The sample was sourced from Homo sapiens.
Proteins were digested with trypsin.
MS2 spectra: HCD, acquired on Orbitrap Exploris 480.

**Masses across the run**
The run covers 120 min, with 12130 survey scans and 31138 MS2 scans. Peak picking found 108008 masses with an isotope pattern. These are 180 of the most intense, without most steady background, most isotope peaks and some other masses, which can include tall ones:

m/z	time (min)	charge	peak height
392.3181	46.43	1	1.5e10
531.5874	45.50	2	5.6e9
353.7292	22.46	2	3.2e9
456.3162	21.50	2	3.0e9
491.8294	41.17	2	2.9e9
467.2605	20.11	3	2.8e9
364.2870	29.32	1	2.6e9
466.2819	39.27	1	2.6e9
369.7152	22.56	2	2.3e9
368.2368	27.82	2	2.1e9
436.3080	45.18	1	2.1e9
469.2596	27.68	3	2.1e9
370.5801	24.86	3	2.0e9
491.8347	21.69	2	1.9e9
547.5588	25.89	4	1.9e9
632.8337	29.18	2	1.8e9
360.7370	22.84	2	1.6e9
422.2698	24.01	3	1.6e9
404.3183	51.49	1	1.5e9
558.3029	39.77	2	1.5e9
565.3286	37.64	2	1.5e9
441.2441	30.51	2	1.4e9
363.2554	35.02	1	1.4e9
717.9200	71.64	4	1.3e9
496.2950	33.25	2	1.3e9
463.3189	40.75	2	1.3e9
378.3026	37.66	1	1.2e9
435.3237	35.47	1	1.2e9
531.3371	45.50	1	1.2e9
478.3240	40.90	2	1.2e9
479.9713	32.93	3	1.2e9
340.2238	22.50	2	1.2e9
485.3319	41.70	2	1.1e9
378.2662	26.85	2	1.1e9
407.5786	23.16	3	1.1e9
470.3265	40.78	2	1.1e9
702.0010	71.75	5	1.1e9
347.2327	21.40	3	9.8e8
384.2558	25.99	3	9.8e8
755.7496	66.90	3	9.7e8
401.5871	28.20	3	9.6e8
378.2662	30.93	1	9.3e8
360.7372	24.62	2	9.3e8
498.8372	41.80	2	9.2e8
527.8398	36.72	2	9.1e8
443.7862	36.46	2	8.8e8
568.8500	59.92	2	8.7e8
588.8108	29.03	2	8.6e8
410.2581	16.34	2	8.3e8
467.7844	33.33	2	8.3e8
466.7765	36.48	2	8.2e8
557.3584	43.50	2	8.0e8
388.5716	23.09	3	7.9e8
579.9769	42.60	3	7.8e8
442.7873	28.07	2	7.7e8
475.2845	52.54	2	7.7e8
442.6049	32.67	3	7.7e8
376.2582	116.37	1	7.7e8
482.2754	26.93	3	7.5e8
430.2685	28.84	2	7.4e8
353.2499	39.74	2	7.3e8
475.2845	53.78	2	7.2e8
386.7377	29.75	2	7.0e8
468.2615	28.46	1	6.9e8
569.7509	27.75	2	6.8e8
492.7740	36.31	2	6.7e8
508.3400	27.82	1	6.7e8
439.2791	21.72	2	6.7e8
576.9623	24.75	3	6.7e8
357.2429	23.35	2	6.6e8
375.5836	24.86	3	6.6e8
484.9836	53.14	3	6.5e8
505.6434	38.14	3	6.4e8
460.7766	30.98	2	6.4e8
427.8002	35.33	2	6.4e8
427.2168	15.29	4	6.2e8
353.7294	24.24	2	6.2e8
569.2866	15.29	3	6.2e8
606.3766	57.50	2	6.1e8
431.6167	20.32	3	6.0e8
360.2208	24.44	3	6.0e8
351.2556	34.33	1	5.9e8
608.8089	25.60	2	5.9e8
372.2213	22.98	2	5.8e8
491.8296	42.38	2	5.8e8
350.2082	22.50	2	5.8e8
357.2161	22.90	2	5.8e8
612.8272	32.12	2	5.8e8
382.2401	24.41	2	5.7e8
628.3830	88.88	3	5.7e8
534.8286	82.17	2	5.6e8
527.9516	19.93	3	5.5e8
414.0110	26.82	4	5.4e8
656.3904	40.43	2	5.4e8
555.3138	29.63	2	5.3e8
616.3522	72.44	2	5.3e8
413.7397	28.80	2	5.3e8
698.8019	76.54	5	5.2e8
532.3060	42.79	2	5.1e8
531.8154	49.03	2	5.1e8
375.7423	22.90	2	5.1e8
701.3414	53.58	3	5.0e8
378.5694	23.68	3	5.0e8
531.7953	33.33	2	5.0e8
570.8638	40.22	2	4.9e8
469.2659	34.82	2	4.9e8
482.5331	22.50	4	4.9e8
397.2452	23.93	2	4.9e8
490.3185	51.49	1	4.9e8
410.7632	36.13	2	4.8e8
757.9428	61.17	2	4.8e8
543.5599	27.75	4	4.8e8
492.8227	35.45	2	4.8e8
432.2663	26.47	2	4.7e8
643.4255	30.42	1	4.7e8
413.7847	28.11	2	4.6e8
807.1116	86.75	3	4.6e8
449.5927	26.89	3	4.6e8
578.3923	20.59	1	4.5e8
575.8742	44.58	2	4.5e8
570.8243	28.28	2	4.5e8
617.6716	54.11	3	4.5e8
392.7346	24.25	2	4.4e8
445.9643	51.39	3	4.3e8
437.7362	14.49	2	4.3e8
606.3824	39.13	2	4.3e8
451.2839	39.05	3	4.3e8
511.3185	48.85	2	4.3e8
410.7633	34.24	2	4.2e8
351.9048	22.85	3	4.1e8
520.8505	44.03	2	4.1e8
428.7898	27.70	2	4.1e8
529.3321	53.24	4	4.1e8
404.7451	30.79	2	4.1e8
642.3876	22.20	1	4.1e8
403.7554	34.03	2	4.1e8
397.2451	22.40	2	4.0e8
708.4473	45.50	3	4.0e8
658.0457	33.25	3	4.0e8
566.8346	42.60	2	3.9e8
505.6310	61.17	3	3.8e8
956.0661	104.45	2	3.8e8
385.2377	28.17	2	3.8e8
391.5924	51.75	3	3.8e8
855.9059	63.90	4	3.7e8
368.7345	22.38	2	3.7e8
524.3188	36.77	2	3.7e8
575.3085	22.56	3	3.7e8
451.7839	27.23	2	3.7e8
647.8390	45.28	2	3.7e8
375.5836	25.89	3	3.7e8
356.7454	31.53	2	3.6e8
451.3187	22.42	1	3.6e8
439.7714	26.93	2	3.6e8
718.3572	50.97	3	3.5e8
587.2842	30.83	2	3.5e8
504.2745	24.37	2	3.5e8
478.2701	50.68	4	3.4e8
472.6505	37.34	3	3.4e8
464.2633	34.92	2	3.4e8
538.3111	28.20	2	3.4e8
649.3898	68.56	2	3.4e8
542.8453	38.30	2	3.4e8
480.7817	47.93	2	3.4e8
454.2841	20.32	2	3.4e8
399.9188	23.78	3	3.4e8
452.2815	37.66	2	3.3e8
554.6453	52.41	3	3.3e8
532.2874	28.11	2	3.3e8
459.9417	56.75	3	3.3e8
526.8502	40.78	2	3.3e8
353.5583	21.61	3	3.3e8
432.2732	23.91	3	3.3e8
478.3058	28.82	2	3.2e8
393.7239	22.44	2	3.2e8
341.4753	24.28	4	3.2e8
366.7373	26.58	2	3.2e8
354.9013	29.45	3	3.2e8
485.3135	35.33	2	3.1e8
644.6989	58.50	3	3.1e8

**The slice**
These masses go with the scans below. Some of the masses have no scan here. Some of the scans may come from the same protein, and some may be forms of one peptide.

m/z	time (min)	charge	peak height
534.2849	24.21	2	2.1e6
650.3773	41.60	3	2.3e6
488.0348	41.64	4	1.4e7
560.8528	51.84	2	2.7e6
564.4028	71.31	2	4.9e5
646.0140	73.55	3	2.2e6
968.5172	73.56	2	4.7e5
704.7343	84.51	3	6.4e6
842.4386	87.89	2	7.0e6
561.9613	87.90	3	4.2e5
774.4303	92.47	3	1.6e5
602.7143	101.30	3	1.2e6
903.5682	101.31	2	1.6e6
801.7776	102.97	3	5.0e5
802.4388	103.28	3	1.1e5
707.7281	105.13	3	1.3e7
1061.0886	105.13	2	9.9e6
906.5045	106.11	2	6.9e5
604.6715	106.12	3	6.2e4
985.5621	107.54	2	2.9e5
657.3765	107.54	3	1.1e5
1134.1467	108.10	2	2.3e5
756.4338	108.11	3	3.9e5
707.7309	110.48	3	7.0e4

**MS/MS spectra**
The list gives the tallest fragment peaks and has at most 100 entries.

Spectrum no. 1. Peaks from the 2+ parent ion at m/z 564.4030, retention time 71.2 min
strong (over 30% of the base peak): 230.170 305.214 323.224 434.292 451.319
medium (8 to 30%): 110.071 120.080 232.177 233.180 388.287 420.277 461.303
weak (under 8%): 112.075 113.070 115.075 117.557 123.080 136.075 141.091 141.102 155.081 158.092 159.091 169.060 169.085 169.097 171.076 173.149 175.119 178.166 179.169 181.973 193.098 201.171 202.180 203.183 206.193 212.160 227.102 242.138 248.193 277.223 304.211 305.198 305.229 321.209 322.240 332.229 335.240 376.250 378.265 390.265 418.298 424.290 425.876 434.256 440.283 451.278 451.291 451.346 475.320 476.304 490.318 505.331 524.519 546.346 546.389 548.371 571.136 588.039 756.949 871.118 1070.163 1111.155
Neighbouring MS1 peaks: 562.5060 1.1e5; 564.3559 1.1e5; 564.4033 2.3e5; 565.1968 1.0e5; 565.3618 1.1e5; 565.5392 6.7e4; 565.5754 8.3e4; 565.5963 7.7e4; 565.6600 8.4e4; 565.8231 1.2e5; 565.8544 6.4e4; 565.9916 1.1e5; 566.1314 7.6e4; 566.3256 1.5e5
Assignment: unassigned

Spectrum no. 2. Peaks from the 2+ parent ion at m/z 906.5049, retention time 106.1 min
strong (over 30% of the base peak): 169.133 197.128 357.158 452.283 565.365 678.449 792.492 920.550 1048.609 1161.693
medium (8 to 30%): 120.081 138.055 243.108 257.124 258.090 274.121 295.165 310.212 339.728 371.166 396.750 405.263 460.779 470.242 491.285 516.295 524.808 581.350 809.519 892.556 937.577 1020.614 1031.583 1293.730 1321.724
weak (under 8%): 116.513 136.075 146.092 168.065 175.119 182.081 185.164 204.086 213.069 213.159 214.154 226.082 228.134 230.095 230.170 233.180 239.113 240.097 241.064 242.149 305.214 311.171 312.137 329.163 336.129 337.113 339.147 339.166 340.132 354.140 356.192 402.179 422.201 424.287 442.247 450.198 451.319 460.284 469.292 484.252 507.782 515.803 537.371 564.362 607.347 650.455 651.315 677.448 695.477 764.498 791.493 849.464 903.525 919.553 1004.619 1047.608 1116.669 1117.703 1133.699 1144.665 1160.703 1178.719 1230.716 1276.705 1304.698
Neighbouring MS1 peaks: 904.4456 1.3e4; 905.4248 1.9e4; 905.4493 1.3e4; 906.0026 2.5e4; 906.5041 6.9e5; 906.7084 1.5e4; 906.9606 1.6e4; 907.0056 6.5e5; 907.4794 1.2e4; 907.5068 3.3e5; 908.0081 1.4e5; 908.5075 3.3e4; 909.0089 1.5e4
Assignment: [+304.2071]-FLLNQQIC[+57.0215]PVLY
How sure: 99%
Annotated peaks: 120.081 is Imm-F, 136.075 is Imm-Y, 169.133 is PV-CO internal, 182.081 is y1, 185.164 is VL-CO internal, 197.128 is PV internal, 213.159 is VL internal, 214.154 is QI-CO internal, 228.134 is LN internal, 230.095 is C[+57.0215]P-CO internal, 242.149 is QI internal, 243.108 is NQ internal, 257.124 is QQ internal, 258.090 is C[+57.0215]P internal, 274.121 is IC[+57.0215] internal, 295.165 is y2, 305.214 is cleaved tag, 310.212 is PVL internal, 356.192 is LNQ internal, 357.158 is C[+57.0215]PV internal, 371.166 is NQQ internal, 402.179 is QIC[+57.0215] internal, 424.287 is a1, 452.283 is b1, 470.242 is IC[+57.0215]PV internal, 484.252 is LNQQ internal, 491.285 is y4, 537.371 is a2, 565.365 is b2, 650.455 is a3, 651.315 is y5, 678.449 is b3, 764.498 is a4, 792.492 is b4, 892.556 is a5, 903.525 is b5-NH3, 920.550 is b5, 1020.614 is a6, 1031.583 is b6-NH3, 1048.609 is b6, 1133.699 is a7, 1144.665 is b7-NH3, 1161.693 is b7, 1293.730 is a8, 1304.698 is b8-NH3, 1321.724 is b8

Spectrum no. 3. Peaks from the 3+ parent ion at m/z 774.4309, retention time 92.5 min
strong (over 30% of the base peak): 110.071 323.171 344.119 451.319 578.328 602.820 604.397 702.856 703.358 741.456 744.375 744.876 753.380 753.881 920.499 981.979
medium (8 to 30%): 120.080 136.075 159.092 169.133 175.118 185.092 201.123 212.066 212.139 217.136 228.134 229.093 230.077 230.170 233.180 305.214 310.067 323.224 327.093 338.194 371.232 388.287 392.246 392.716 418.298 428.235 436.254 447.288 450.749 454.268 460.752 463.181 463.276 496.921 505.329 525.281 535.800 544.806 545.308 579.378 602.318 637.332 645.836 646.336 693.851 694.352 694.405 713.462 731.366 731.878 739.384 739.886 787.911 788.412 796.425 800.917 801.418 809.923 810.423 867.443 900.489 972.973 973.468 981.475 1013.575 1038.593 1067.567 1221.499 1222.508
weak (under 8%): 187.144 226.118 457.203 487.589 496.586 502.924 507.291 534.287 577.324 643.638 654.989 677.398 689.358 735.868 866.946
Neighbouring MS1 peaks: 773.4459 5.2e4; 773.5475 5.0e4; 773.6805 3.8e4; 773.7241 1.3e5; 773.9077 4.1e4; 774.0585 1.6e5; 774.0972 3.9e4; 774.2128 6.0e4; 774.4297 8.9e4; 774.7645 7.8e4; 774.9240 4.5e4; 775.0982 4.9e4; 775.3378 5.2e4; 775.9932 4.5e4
Assignment: [+304.2071]-AAMPPQIIQFPEDQK[+304.2071]
How sure: 99%
Annotated peaks: 120.080 is Imm-F, 305.214 is cleaved tag, 447.288 is b2, 451.319 is y1, 460.752 is y5²⁺, 525.281 is y6-H2O²⁺, 534.287 is y6²⁺, 578.328 is b3, 579.378 is y2, 694.405 is y3, 900.489 is b6, 920.499 is y5, 1013.575 is b7, 1067.567 is y6

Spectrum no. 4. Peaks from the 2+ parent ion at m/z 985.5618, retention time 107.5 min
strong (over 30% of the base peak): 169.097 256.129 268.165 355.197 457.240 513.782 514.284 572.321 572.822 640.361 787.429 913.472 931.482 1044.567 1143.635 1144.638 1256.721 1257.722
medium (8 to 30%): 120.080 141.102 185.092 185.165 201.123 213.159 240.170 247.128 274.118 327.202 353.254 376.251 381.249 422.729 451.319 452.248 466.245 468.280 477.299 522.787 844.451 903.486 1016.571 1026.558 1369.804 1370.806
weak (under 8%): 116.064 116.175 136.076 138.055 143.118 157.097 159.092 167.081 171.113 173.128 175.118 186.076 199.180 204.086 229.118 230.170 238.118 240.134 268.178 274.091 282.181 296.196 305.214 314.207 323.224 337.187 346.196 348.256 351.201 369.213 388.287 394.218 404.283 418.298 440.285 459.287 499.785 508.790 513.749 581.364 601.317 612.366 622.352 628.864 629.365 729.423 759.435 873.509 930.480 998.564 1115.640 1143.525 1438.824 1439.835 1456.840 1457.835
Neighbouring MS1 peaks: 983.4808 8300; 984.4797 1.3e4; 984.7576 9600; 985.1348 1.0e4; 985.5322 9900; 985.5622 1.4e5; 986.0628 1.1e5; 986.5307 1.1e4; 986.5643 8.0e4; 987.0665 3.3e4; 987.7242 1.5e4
Assignment: [+304.2071]-ATYFGSIVLLSPAVID
How sure: 99%
Annotated peaks: 120.080 is Imm-F, 136.076 is Imm-Y, 229.118 is y2-H2O, 238.118 is SPA-H2O internal, 247.128 is y2, 256.129 is SPA internal, 268.165 is PAV internal, 296.196 is LLS-H2O internal, 305.214 is cleaved tag, 314.207 is LLS internal, 346.196 is y3, 348.256 is a1, 355.197 is SPAV internal, 369.213 is LSPA internal, 376.251 is b1, 381.249 is PAVI internal, 459.287 is b2-H2O, 477.299 is b2, 514.284 is y5, 601.317 is y6, 612.366 is a3, 622.352 is b3-H2O, 640.361 is b3, 759.435 is a4, 787.429 is b4, 844.451 is b5, 903.486 is a6, 913.472 is b6-H2O, 931.482 is b6, 1016.571 is a7, 1026.558 is b7-H2O, 1044.567 is b7, 1115.640 is a8, 1143.635 is b8, 1144.638 is b8 M+1, 1256.721 is b9, 1257.722 is b9 M+1, 1369.804 is b10, 1438.824 is b11-H2O, 1456.840 is b11, 1457.835 is b11 M+1

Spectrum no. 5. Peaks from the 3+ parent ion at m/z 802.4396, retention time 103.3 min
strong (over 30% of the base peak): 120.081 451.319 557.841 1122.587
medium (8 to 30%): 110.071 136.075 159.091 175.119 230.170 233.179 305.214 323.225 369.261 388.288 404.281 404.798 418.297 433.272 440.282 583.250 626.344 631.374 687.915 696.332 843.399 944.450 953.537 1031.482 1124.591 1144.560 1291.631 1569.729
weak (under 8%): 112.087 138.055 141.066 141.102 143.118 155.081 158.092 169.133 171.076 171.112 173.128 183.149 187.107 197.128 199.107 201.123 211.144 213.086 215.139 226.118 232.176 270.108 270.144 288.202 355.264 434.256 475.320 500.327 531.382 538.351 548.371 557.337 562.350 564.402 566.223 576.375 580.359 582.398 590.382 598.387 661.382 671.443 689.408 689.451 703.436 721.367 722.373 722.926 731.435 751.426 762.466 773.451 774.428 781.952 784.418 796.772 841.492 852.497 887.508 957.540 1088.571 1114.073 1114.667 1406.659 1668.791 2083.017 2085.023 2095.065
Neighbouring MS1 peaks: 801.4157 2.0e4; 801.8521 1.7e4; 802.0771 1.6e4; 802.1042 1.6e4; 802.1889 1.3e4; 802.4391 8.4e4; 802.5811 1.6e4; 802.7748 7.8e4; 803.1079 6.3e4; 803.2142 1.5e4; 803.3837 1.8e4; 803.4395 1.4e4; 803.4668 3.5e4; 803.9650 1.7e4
Assignment: [+304.2071]-K[+304.2071]VYDFLSTFITSGM[+31.9898]R
How sure: 85%
Not ruled out: anything else [15%]
Annotated peaks: 112.087 is Imm-R-NH3, 120.081 is Imm-F, 136.075 is Imm-Y, 158.092 is y1-NH3, 173.128 is LS-CO internal, 175.119 is y1, 197.128 is IT-H2O internal, 201.123 is LS internal, 215.139 is IT internal, 305.214 is cleaved tag, 369.261 is b1²⁺, 500.327 is b3²⁺, 557.841 is b4²⁺, 566.223 is y5-NH3, 583.250 is y5, 631.374 is b5²⁺, 687.915 is b6²⁺, 696.332 is y6, 731.435 is b7²⁺, 781.952 is b8²⁺, 843.399 is y7, 944.450 is y8, 1031.482 is y9, 1114.667 is b4, 1144.560 is y10, 1291.631 is y11, 1406.659 is y12, 1569.729 is y13, 1668.791 is y14

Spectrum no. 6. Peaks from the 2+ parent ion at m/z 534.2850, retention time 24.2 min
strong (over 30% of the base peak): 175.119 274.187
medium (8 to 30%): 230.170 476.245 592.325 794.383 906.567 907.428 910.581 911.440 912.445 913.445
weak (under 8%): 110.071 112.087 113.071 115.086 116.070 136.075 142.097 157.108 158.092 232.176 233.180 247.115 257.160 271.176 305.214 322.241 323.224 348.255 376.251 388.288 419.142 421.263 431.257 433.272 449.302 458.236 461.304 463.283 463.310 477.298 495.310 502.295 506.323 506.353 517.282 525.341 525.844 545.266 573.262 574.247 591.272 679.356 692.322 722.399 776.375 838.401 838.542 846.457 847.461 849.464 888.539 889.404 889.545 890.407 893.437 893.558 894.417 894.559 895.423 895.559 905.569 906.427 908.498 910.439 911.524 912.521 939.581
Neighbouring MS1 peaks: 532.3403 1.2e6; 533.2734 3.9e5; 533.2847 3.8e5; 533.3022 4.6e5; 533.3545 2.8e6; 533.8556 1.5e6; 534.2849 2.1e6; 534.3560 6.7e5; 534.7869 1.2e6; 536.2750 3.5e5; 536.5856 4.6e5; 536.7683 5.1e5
Assignment: [+304.2071]-ATN[+0.9840]SDVR
How sure: 99%
Annotated peaks: 112.087 is Imm-R-NH3, 157.108 is y1-H2O, 158.092 is y1-NH3, 175.119 is y1, 257.160 is y2-NH3, 274.187 is y2, 305.214 is cleaved tag, 348.255 is a1, 376.251 is b1, 419.142 is TN[+0.9840]SD internal, 449.302 is a2, 458.236 is y4-H2O, 476.245 is y4, 477.298 is b2, 573.262 is y5-H2O, 574.247 is y5-NH3, 591.272 is y5, 592.325 is b3, 679.356 is b4, 692.322 is y6, 776.375 is b5-H2O, 794.383 is b5

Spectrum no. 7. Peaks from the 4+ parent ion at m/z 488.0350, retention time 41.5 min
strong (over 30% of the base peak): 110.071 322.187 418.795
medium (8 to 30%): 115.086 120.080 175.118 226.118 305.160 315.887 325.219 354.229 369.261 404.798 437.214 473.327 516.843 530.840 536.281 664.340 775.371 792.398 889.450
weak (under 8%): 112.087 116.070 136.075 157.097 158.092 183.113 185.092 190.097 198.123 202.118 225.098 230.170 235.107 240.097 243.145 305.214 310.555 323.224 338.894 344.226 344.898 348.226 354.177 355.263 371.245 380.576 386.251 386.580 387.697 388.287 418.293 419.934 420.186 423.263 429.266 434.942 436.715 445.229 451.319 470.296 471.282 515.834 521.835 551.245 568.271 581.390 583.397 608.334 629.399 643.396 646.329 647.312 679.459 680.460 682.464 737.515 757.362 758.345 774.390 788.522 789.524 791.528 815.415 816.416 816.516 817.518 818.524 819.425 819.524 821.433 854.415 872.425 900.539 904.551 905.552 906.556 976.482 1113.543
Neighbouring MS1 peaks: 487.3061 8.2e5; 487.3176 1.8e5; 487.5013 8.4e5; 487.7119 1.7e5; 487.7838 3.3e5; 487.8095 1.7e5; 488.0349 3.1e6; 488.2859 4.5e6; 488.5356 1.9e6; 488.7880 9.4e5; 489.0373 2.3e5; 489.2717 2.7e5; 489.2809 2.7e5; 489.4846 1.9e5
Assignment: [+304.2071]-K[+304.2071]VHSPQQVDFR
How sure: 99%
Annotated peaks: 110.071 is Imm-H, 112.087 is Imm-R-NH3, 120.080 is Imm-F, 157.097 is SP-CO internal, 158.092 is y1-NH3, 175.118 is y1, 185.092 is SP internal, 198.123 is PQ-CO internal, 225.098 is HS internal, 226.118 is PQ internal, 305.160 is y2-NH3, 305.214 is cleaved tag, 322.187 is y2, 325.219 is b3³⁺, 354.177 is PQQ internal, 354.229 is b4³⁺, 369.261 is b1²⁺, 386.580 is b5³⁺, 387.697 is y6-H2O²⁺, 418.795 is b2²⁺, 420.186 is y3-NH3, 429.266 is b6³⁺, 436.715 is y7-NH3²⁺, 437.214 is y3, 445.229 is y7²⁺, 521.835 is b4-H2O²⁺, 530.840 is b4²⁺, 536.281 is y4, 568.271 is PQQVD internal, 643.396 is b6²⁺, 646.329 is y5-H2O, 647.312 is y5-NH3, 664.340 is y5, 737.515 is b1, 774.390 is y6-H2O, 775.371 is y6-NH3, 792.398 is y6, 872.425 is y7-NH3, 889.450 is y7, 976.482 is y8, 1113.543 is y9

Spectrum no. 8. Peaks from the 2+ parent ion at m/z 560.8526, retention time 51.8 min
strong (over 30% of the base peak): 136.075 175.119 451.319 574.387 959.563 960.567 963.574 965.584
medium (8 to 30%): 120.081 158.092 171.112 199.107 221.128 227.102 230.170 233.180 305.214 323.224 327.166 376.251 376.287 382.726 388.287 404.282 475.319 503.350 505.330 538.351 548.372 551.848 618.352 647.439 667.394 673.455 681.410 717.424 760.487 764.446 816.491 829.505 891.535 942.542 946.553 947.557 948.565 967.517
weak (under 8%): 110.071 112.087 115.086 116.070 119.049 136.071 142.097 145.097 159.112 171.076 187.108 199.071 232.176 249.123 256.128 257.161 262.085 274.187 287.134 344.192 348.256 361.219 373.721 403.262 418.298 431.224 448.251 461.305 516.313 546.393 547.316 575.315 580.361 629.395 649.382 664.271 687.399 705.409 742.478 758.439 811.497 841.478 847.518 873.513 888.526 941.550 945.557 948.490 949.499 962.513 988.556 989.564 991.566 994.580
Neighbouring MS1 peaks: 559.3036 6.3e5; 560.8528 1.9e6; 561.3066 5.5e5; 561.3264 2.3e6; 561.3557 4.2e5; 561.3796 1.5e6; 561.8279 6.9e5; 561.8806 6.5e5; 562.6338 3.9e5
Assignment: [+304.2071]-VVAVSSVR
How sure: 99%
Annotated peaks: 112.087 is Imm-R-NH3, 158.092 is y1-NH3, 175.119 is y1, 257.161 is y2-NH3, 274.187 is y2, 305.214 is cleaved tag, 344.192 is y3-NH3, 361.219 is y3, 376.287 is a1, 404.282 is b1, 431.224 is y4-NH3, 448.251 is y4, 503.350 is b2, 546.393 is a3, 547.316 is y5, 551.848 is precursor-H2O²⁺, 574.387 is b3, 618.352 is y6, 673.455 is b4, 717.424 is y7, 742.478 is b5-H2O, 760.487 is b5, 829.505 is b6-H2O, 847.518 is b6

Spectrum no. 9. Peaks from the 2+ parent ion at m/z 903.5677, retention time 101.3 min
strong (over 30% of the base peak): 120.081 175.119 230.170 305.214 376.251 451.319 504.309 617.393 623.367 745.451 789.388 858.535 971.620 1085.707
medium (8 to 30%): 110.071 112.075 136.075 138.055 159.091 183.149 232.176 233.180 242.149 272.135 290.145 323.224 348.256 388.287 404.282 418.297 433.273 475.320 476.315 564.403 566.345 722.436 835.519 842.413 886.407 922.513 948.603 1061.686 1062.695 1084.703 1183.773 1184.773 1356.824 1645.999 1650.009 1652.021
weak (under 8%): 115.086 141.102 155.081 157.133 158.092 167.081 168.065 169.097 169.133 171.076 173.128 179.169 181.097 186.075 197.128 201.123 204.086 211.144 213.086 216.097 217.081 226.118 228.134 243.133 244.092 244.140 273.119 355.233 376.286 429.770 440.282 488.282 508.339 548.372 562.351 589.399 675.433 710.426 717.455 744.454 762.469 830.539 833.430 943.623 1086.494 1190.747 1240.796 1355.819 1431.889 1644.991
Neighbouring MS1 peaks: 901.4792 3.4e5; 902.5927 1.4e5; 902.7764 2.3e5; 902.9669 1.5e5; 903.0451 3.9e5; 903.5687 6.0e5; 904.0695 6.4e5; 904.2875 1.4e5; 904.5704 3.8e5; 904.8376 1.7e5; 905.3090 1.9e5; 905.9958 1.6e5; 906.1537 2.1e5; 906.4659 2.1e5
Assignment: [+304.2071]-AGALQLLLVGDK[+304.2071]
How sure: 99%
Annotated peaks: 242.149 is LQ internal, 305.214 is cleaved tag, 348.256 is a1, 355.233 is LQL internal, 376.251 is b1, 433.273 is b2, 451.319 is y1, 476.315 is a3, 504.309 is b3, 566.345 is y2, 589.399 is a4, 617.393 is b4, 623.367 is y3, 717.455 is a5, 722.436 is y4, 745.451 is b5, 830.539 is a6, 835.519 is y5, 858.535 is b6, 943.623 is a7, 948.603 is y6, 971.620 is b7, 1061.686 is y7, 1062.695 is y7 M+1, 1084.703 is b8, 1085.707 is b8 M+1, 1183.773 is b9, 1240.796 is b10, 1355.819 is b11, 1356.824 is b11 M+1

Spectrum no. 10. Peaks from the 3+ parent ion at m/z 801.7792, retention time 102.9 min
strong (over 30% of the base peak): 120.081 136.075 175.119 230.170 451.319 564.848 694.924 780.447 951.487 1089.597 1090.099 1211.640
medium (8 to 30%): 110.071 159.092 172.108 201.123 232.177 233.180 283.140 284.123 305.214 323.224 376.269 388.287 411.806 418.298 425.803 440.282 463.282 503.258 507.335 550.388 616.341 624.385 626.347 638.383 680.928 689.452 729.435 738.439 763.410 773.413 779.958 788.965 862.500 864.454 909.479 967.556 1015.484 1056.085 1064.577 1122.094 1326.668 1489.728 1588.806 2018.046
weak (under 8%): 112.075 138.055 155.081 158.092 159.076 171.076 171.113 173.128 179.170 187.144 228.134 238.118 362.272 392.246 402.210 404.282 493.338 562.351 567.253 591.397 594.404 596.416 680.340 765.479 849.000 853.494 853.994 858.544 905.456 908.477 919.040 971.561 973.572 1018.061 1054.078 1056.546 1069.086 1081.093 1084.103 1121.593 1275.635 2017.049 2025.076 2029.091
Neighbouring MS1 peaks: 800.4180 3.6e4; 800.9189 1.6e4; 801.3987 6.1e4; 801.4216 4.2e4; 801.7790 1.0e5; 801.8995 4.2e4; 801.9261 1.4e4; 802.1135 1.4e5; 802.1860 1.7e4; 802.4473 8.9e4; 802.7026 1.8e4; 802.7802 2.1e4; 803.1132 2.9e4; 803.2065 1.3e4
Assignment: not identified

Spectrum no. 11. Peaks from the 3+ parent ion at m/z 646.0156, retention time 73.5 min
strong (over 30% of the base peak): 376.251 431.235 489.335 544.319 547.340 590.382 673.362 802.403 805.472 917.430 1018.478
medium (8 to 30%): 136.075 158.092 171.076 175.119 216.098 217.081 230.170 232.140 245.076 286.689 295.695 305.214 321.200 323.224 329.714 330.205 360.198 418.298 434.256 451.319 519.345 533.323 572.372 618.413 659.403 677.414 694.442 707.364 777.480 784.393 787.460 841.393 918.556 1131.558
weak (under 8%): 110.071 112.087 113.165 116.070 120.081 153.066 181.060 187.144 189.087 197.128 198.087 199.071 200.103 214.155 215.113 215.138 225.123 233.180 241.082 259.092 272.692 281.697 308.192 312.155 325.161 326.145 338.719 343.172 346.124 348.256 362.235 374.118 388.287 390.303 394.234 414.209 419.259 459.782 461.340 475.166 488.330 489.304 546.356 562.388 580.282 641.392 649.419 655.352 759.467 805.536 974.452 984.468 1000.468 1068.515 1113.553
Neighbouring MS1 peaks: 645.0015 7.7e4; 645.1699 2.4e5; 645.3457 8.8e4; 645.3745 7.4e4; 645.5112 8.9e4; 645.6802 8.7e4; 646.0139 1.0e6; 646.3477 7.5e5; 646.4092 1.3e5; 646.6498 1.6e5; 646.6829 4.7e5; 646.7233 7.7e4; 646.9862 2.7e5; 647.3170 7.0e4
Assignment: [+304.2071]-ALTSQLTDEELAQGR
How sure: 99%
Annotated peaks: 112.087 is Imm-R-NH3, 158.092 is y1-NH3, 171.076 is TS-H2O internal, 175.119 is y1, 187.144 is LT-CO internal, 189.087 is TS internal, 197.128 is LT-H2O internal, 198.087 is SQ-H2O internal, 199.071 is TD-H2O internal, 200.103 is AQ internal, 215.113 is y2-NH3, 215.138 is LT internal, 216.098 is SQ internal, 217.081 is TD internal, 232.140 is y2, 241.082 is EE-H2O internal, 245.076 is DE internal, 259.092 is EE internal, 305.214 is cleaved tag, 343.172 is y3-NH3, 346.124 is TDE internal, 348.256 is a1, 360.198 is y3, 374.118 is DEE internal, 376.251 is b1, 414.209 is y4-NH3, 431.235 is y4, 461.340 is a2, 475.166 is TDEE internal, 489.335 is b2, 544.319 is y5, 562.388 is a3, 572.372 is b3-H2O, 590.382 is b3, 649.419 is a4, 655.352 is y6-H2O, 659.403 is b4-H2O, 673.362 is y6, 677.414 is b4, 777.480 is a5, 784.393 is y7-H2O, 787.460 is b5-H2O, 802.403 is y7, 805.472 is b5, 917.430 is y8, 918.556 is b6, 1000.468 is y9-H2O, 1018.478 is y9, 1113.553 is y10-H2O, 1131.558 is y10

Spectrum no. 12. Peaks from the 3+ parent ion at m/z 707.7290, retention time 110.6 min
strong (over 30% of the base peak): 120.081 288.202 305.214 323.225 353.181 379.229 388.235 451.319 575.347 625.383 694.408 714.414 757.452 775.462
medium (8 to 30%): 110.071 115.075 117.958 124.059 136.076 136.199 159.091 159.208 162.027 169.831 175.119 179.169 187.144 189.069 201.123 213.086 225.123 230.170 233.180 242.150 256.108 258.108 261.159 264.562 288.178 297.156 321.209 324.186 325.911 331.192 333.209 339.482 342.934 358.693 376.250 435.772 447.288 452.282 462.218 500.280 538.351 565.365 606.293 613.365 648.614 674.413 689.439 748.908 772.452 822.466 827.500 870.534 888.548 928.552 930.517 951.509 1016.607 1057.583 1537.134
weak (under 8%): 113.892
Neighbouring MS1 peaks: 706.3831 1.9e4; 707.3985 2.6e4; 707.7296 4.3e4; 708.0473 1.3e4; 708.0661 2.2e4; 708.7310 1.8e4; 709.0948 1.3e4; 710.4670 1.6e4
Assignment: [+304.2071]-FLEQELETITIPDLR
How sure: 99%
Annotated peaks: 120.081 is Imm-F, 175.119 is y1, 288.202 is y2, 305.214 is cleaved tag, 452.282 is b1, 500.280 is y4, 565.365 is b2, 613.365 is y5, 694.408 is b3, 714.414 is y6, 822.466 is b4, 827.500 is y7, 928.552 is y8, 951.509 is b5, 1057.583 is y9
Likely co-fragmented peptide: [+304.2071]-AAQVTIQSSGTFSSK[+304.2071], charge 3, m/z 707.40; its peaks: 447.288 is b2, 451.319 is y1, 538.351 is y2, 575.347 is b3, 625.383 is y3, 674.413 is b4, 772.452 is y4, 775.462 is b5, 888.548 is b6, 930.517 is y6, 1016.607 is b7

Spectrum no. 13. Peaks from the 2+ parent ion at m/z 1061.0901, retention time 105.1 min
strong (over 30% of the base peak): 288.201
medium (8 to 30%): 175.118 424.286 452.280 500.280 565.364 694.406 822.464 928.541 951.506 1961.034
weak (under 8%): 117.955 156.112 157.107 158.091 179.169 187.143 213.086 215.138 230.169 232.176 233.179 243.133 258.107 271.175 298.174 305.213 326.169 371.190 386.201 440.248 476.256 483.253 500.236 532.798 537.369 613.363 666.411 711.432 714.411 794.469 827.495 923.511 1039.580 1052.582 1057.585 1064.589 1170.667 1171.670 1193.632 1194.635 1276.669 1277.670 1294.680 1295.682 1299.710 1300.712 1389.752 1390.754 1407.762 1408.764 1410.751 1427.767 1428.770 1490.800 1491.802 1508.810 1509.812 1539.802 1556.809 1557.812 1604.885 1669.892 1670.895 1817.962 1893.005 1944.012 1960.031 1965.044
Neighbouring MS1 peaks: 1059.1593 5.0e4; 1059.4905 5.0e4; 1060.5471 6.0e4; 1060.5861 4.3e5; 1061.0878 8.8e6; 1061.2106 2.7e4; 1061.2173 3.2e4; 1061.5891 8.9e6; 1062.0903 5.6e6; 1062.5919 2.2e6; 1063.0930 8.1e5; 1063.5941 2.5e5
The same neutral mass as scan 12, in a different charge state, but 5 min earlier. Shared peaks include that scan's y1, y2, y4, y5, y6, y7, y8 and y9.
Assignment: [+304.2071]-FLEQELETITIPDLR
How sure: 99%
Annotated peaks: 157.107 is y1-H2O, 158.091 is y1-NH3, 175.118 is y1, 187.143 is TI-CO internal, 213.086 is PD internal, 215.138 is TI internal, 243.133 is LE internal, 258.107 is EQ internal, 271.175 is y2-NH3, 288.201 is y2, 305.213 is cleaved tag, 326.169 is IPD internal, 371.190 is LEQ internal, 386.201 is y3-NH3, 424.286 is a1, 452.280 is b1, 483.253 is y4-NH3, 500.236 is LEQE internal, 500.280 is y4, 537.369 is a2, 565.364 is b2, 613.363 is y5, 666.411 is a3, 694.406 is b3, 714.411 is y6, 794.469 is a4, 822.464 is b4, 827.495 is y7, 923.511 is a5, 928.541 is y8, 951.506 is b5, 1039.580 is y9-H2O, 1052.582 is precursor-NH3²⁺, 1057.585 is y9, 1064.589 is b6, 1170.667 is y10, 1171.670 is y10 M+1, 1193.632 is b7, 1194.635 is b7 M+1, 1276.669 is b8-H2O, 1277.670 is b8-H2O M+1, 1294.680 is b8, 1295.682 is b8 M+1, 1299.710 is y11, 1300.712 is y11 M+1, 1389.752 is b9-H2O, 1390.754 is b9-H2O M+1, 1407.762 is b9, 1408.764 is b9 M+1, 1410.751 is y12-NH3, 1427.767 is y12, 1428.770 is y12 M+1, 1490.800 is b10-H2O, 1491.802 is b10-H2O M+1, 1508.810 is b10, 1509.812 is b10 M+1, 1556.809 is y13, 1669.892 is y14

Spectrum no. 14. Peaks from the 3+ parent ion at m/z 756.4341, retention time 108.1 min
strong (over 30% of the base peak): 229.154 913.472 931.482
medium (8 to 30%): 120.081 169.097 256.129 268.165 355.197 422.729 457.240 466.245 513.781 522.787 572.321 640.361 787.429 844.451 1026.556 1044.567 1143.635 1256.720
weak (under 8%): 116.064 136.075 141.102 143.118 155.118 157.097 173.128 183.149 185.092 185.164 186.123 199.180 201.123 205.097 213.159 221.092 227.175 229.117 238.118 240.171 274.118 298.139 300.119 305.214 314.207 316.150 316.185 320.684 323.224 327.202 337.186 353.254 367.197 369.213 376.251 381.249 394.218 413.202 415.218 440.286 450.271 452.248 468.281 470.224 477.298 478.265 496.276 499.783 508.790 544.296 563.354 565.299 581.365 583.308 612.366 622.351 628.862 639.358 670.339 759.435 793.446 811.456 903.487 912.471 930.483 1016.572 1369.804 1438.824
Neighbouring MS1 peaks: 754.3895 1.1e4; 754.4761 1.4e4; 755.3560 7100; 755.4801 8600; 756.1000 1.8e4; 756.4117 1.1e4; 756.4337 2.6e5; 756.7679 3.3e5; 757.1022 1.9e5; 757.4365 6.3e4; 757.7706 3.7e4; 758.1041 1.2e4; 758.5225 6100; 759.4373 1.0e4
Against scan 4, this peptide measures about 297.17 Da heavier. The peaks in common include scan 4's b3, b4, b5, b6, b7, b8, b9 and b10. Moved by the same mass: that scan's y2 to 544.296 (y5 here), y5 to 811.456 (y8 here).
Assignment: [+304.2071]-ATYFGSIVLLSPAVIDSPL
How sure: 99%
Annotated peaks: 120.081 is Imm-F, 136.075 is Imm-Y, 141.102 is PA-CO internal, 157.097 is SP-CO internal, 169.097 is PA internal, 173.128 is SI-CO internal, 185.092 is SP internal, 185.164 is IV-CO internal, 199.180 is LL-CO internal, 201.123 is SI internal, 205.097 is FG internal, 213.159 is IV internal, 227.175 is LL internal, 229.117 is ID internal, 229.154 is y2, 238.118 is SPA-H2O internal, 256.129 is SPA internal, 268.165 is PAV internal, 298.139 is IDS-H2O internal, 300.119 is DSP internal, 305.214 is cleaved tag, 314.207 is LLS internal, 316.150 is IDS internal, 316.185 is y3, 355.197 is SPAV internal, 369.213 is LSPA internal, 376.251 is b1, 381.249 is PAVI internal, 413.202 is y4-H2O, 415.218 is VIDS internal, 477.298 is b2, 496.276 is PAVID internal, 544.296 is y5, 583.308 is PAVIDS internal, 612.366 is a3, 622.351 is b3-H2O, 640.361 is b3, 759.435 is a4, 787.429 is b4, 793.446 is y8-H2O, 811.456 is y8, 844.451 is b5, 903.487 is a6, 913.472 is b6-H2O, 931.482 is b6, 1016.572 is a7, 1026.556 is b7-H2O, 1044.567 is b7, 1143.635 is b8, 1256.720 is b9, 1369.804 is b10, 1438.824 is b11-H2O

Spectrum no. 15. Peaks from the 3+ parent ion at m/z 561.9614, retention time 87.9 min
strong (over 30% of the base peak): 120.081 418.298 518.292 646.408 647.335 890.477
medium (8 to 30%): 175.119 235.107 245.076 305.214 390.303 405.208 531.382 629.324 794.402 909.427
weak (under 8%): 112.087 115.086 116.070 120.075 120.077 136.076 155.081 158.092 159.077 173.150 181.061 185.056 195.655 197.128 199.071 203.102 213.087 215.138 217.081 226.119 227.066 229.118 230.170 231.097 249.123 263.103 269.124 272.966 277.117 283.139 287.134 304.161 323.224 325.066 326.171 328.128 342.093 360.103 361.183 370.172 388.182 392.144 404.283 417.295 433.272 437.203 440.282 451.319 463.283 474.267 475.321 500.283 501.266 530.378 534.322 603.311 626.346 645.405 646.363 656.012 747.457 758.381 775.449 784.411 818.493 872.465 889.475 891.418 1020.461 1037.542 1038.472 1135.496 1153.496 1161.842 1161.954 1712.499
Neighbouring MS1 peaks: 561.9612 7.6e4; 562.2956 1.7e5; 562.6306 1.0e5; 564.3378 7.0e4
Assignment: [+304.2071]-IIDEDFELTER
How sure: 99%
Annotated peaks: 112.087 is Imm-R-NH3, 120.081 is Imm-F, 158.092 is y1-NH3, 175.119 is y1, 197.128 is LT-H2O internal, 203.102 is TE-CO internal, 213.087 is TE-H2O internal, 215.138 is LT internal, 217.081 is DE-CO internal, 227.066 is DE-H2O internal, 229.118 is ID internal, 231.097 is TE internal, 235.107 is DF-CO internal, 245.076 is DE internal, 249.123 is FE-CO internal, 263.103 is DF internal, 277.117 is FE internal, 287.134 is y2-NH3, 304.161 is y2, 305.214 is cleaved tag, 342.093 is DED-H2O internal, 360.103 is DED internal, 388.182 is y3-NH3, 390.303 is a1, 392.144 is EDF internal, 405.208 is y3, 418.298 is b1, 500.283 is y4-H2O, 501.266 is y4-NH3, 518.292 is y4, 531.382 is b2, 629.324 is y5-H2O, 646.408 is b3, 647.335 is y5, 747.457 is a4, 775.449 is b4, 794.402 is y6, 872.465 is b5-H2O, 890.477 is b5, 891.418 is y7-H2O, 909.427 is y7, 1020.461 is y8-H2O, 1037.542 is b6, 1038.472 is y8, 1135.496 is y9-H2O, 1153.496 is y9

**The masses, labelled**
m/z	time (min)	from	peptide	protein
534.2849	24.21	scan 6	[+304.2071]-ATN[+0.9840]SDVR	MYLK
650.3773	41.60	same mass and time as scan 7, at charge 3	[+304.2071]-K[+304.2071]VHSPQQVDFR	MYLK
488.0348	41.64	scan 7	[+304.2071]-K[+304.2071]VHSPQQVDFR	MYLK
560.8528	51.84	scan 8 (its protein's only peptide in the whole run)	[+304.2071]-VVAVSSVR	ZC3HAV1L (rests on one peptide)
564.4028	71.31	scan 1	unlabelled	-
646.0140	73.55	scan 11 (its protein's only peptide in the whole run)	[+304.2071]-ALTSQLTDEELAQGR	ME2 (rests on one peptide)
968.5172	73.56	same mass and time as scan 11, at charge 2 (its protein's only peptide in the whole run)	[+304.2071]-ALTSQLTDEELAQGR	ME2 (rests on one peptide)
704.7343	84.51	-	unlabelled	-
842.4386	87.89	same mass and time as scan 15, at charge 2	[+304.2071]-IIDEDFELTER	MYLK
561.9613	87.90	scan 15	[+304.2071]-IIDEDFELTER	MYLK
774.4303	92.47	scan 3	[+304.2071]-AAMPPQIIQFPEDQK[+304.2071]	MYLK
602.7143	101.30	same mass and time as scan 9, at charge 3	[+304.2071]-AGALQLLLVGDK[+304.2071]	PLTP
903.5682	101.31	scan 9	[+304.2071]-AGALQLLLVGDK[+304.2071]	PLTP
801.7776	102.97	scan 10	unlabelled	-
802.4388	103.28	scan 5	[+304.2071]-K[+304.2071]VYDFLSTFITSGM[+31.9898]R	PLTP
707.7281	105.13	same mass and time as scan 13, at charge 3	[+304.2071]-FLEQELETITIPDLR	PLTP
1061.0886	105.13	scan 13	[+304.2071]-FLEQELETITIPDLR	PLTP
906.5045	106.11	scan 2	[+304.2071]-FLLNQQIC[+57.0215]PVLY	PLTP
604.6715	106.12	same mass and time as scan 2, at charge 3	[+304.2071]-FLLNQQIC[+57.0215]PVLY	PLTP
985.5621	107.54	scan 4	[+304.2071]-ATYFGSIVLLSPAVID	PLTP
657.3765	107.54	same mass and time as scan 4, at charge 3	[+304.2071]-ATYFGSIVLLSPAVID	PLTP
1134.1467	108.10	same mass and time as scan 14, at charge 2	[+304.2071]-ATYFGSIVLLSPAVIDSPL	PLTP
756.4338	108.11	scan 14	[+304.2071]-ATYFGSIVLLSPAVIDSPL	PLTP
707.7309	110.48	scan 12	[+304.2071]-FLEQELETITIPDLR	PLTP

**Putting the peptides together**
- Scans 2, 4, 5, 9, 12, 13 and 14: 6 peptides of Phospholipid transfer protein (PLTP, P55058). These scans cover residues 41-55, 163-189, 283-294 and 305-323 of its 493 residues.
- Scans 3, 6, 7 and 15: 4 peptides of Myosin light chain kinase, smooth muscle (MYLK, Q15746). These scans cover residues 266-272, 944-954, 1234-1248 and 1550-1560 of its 1914 residues.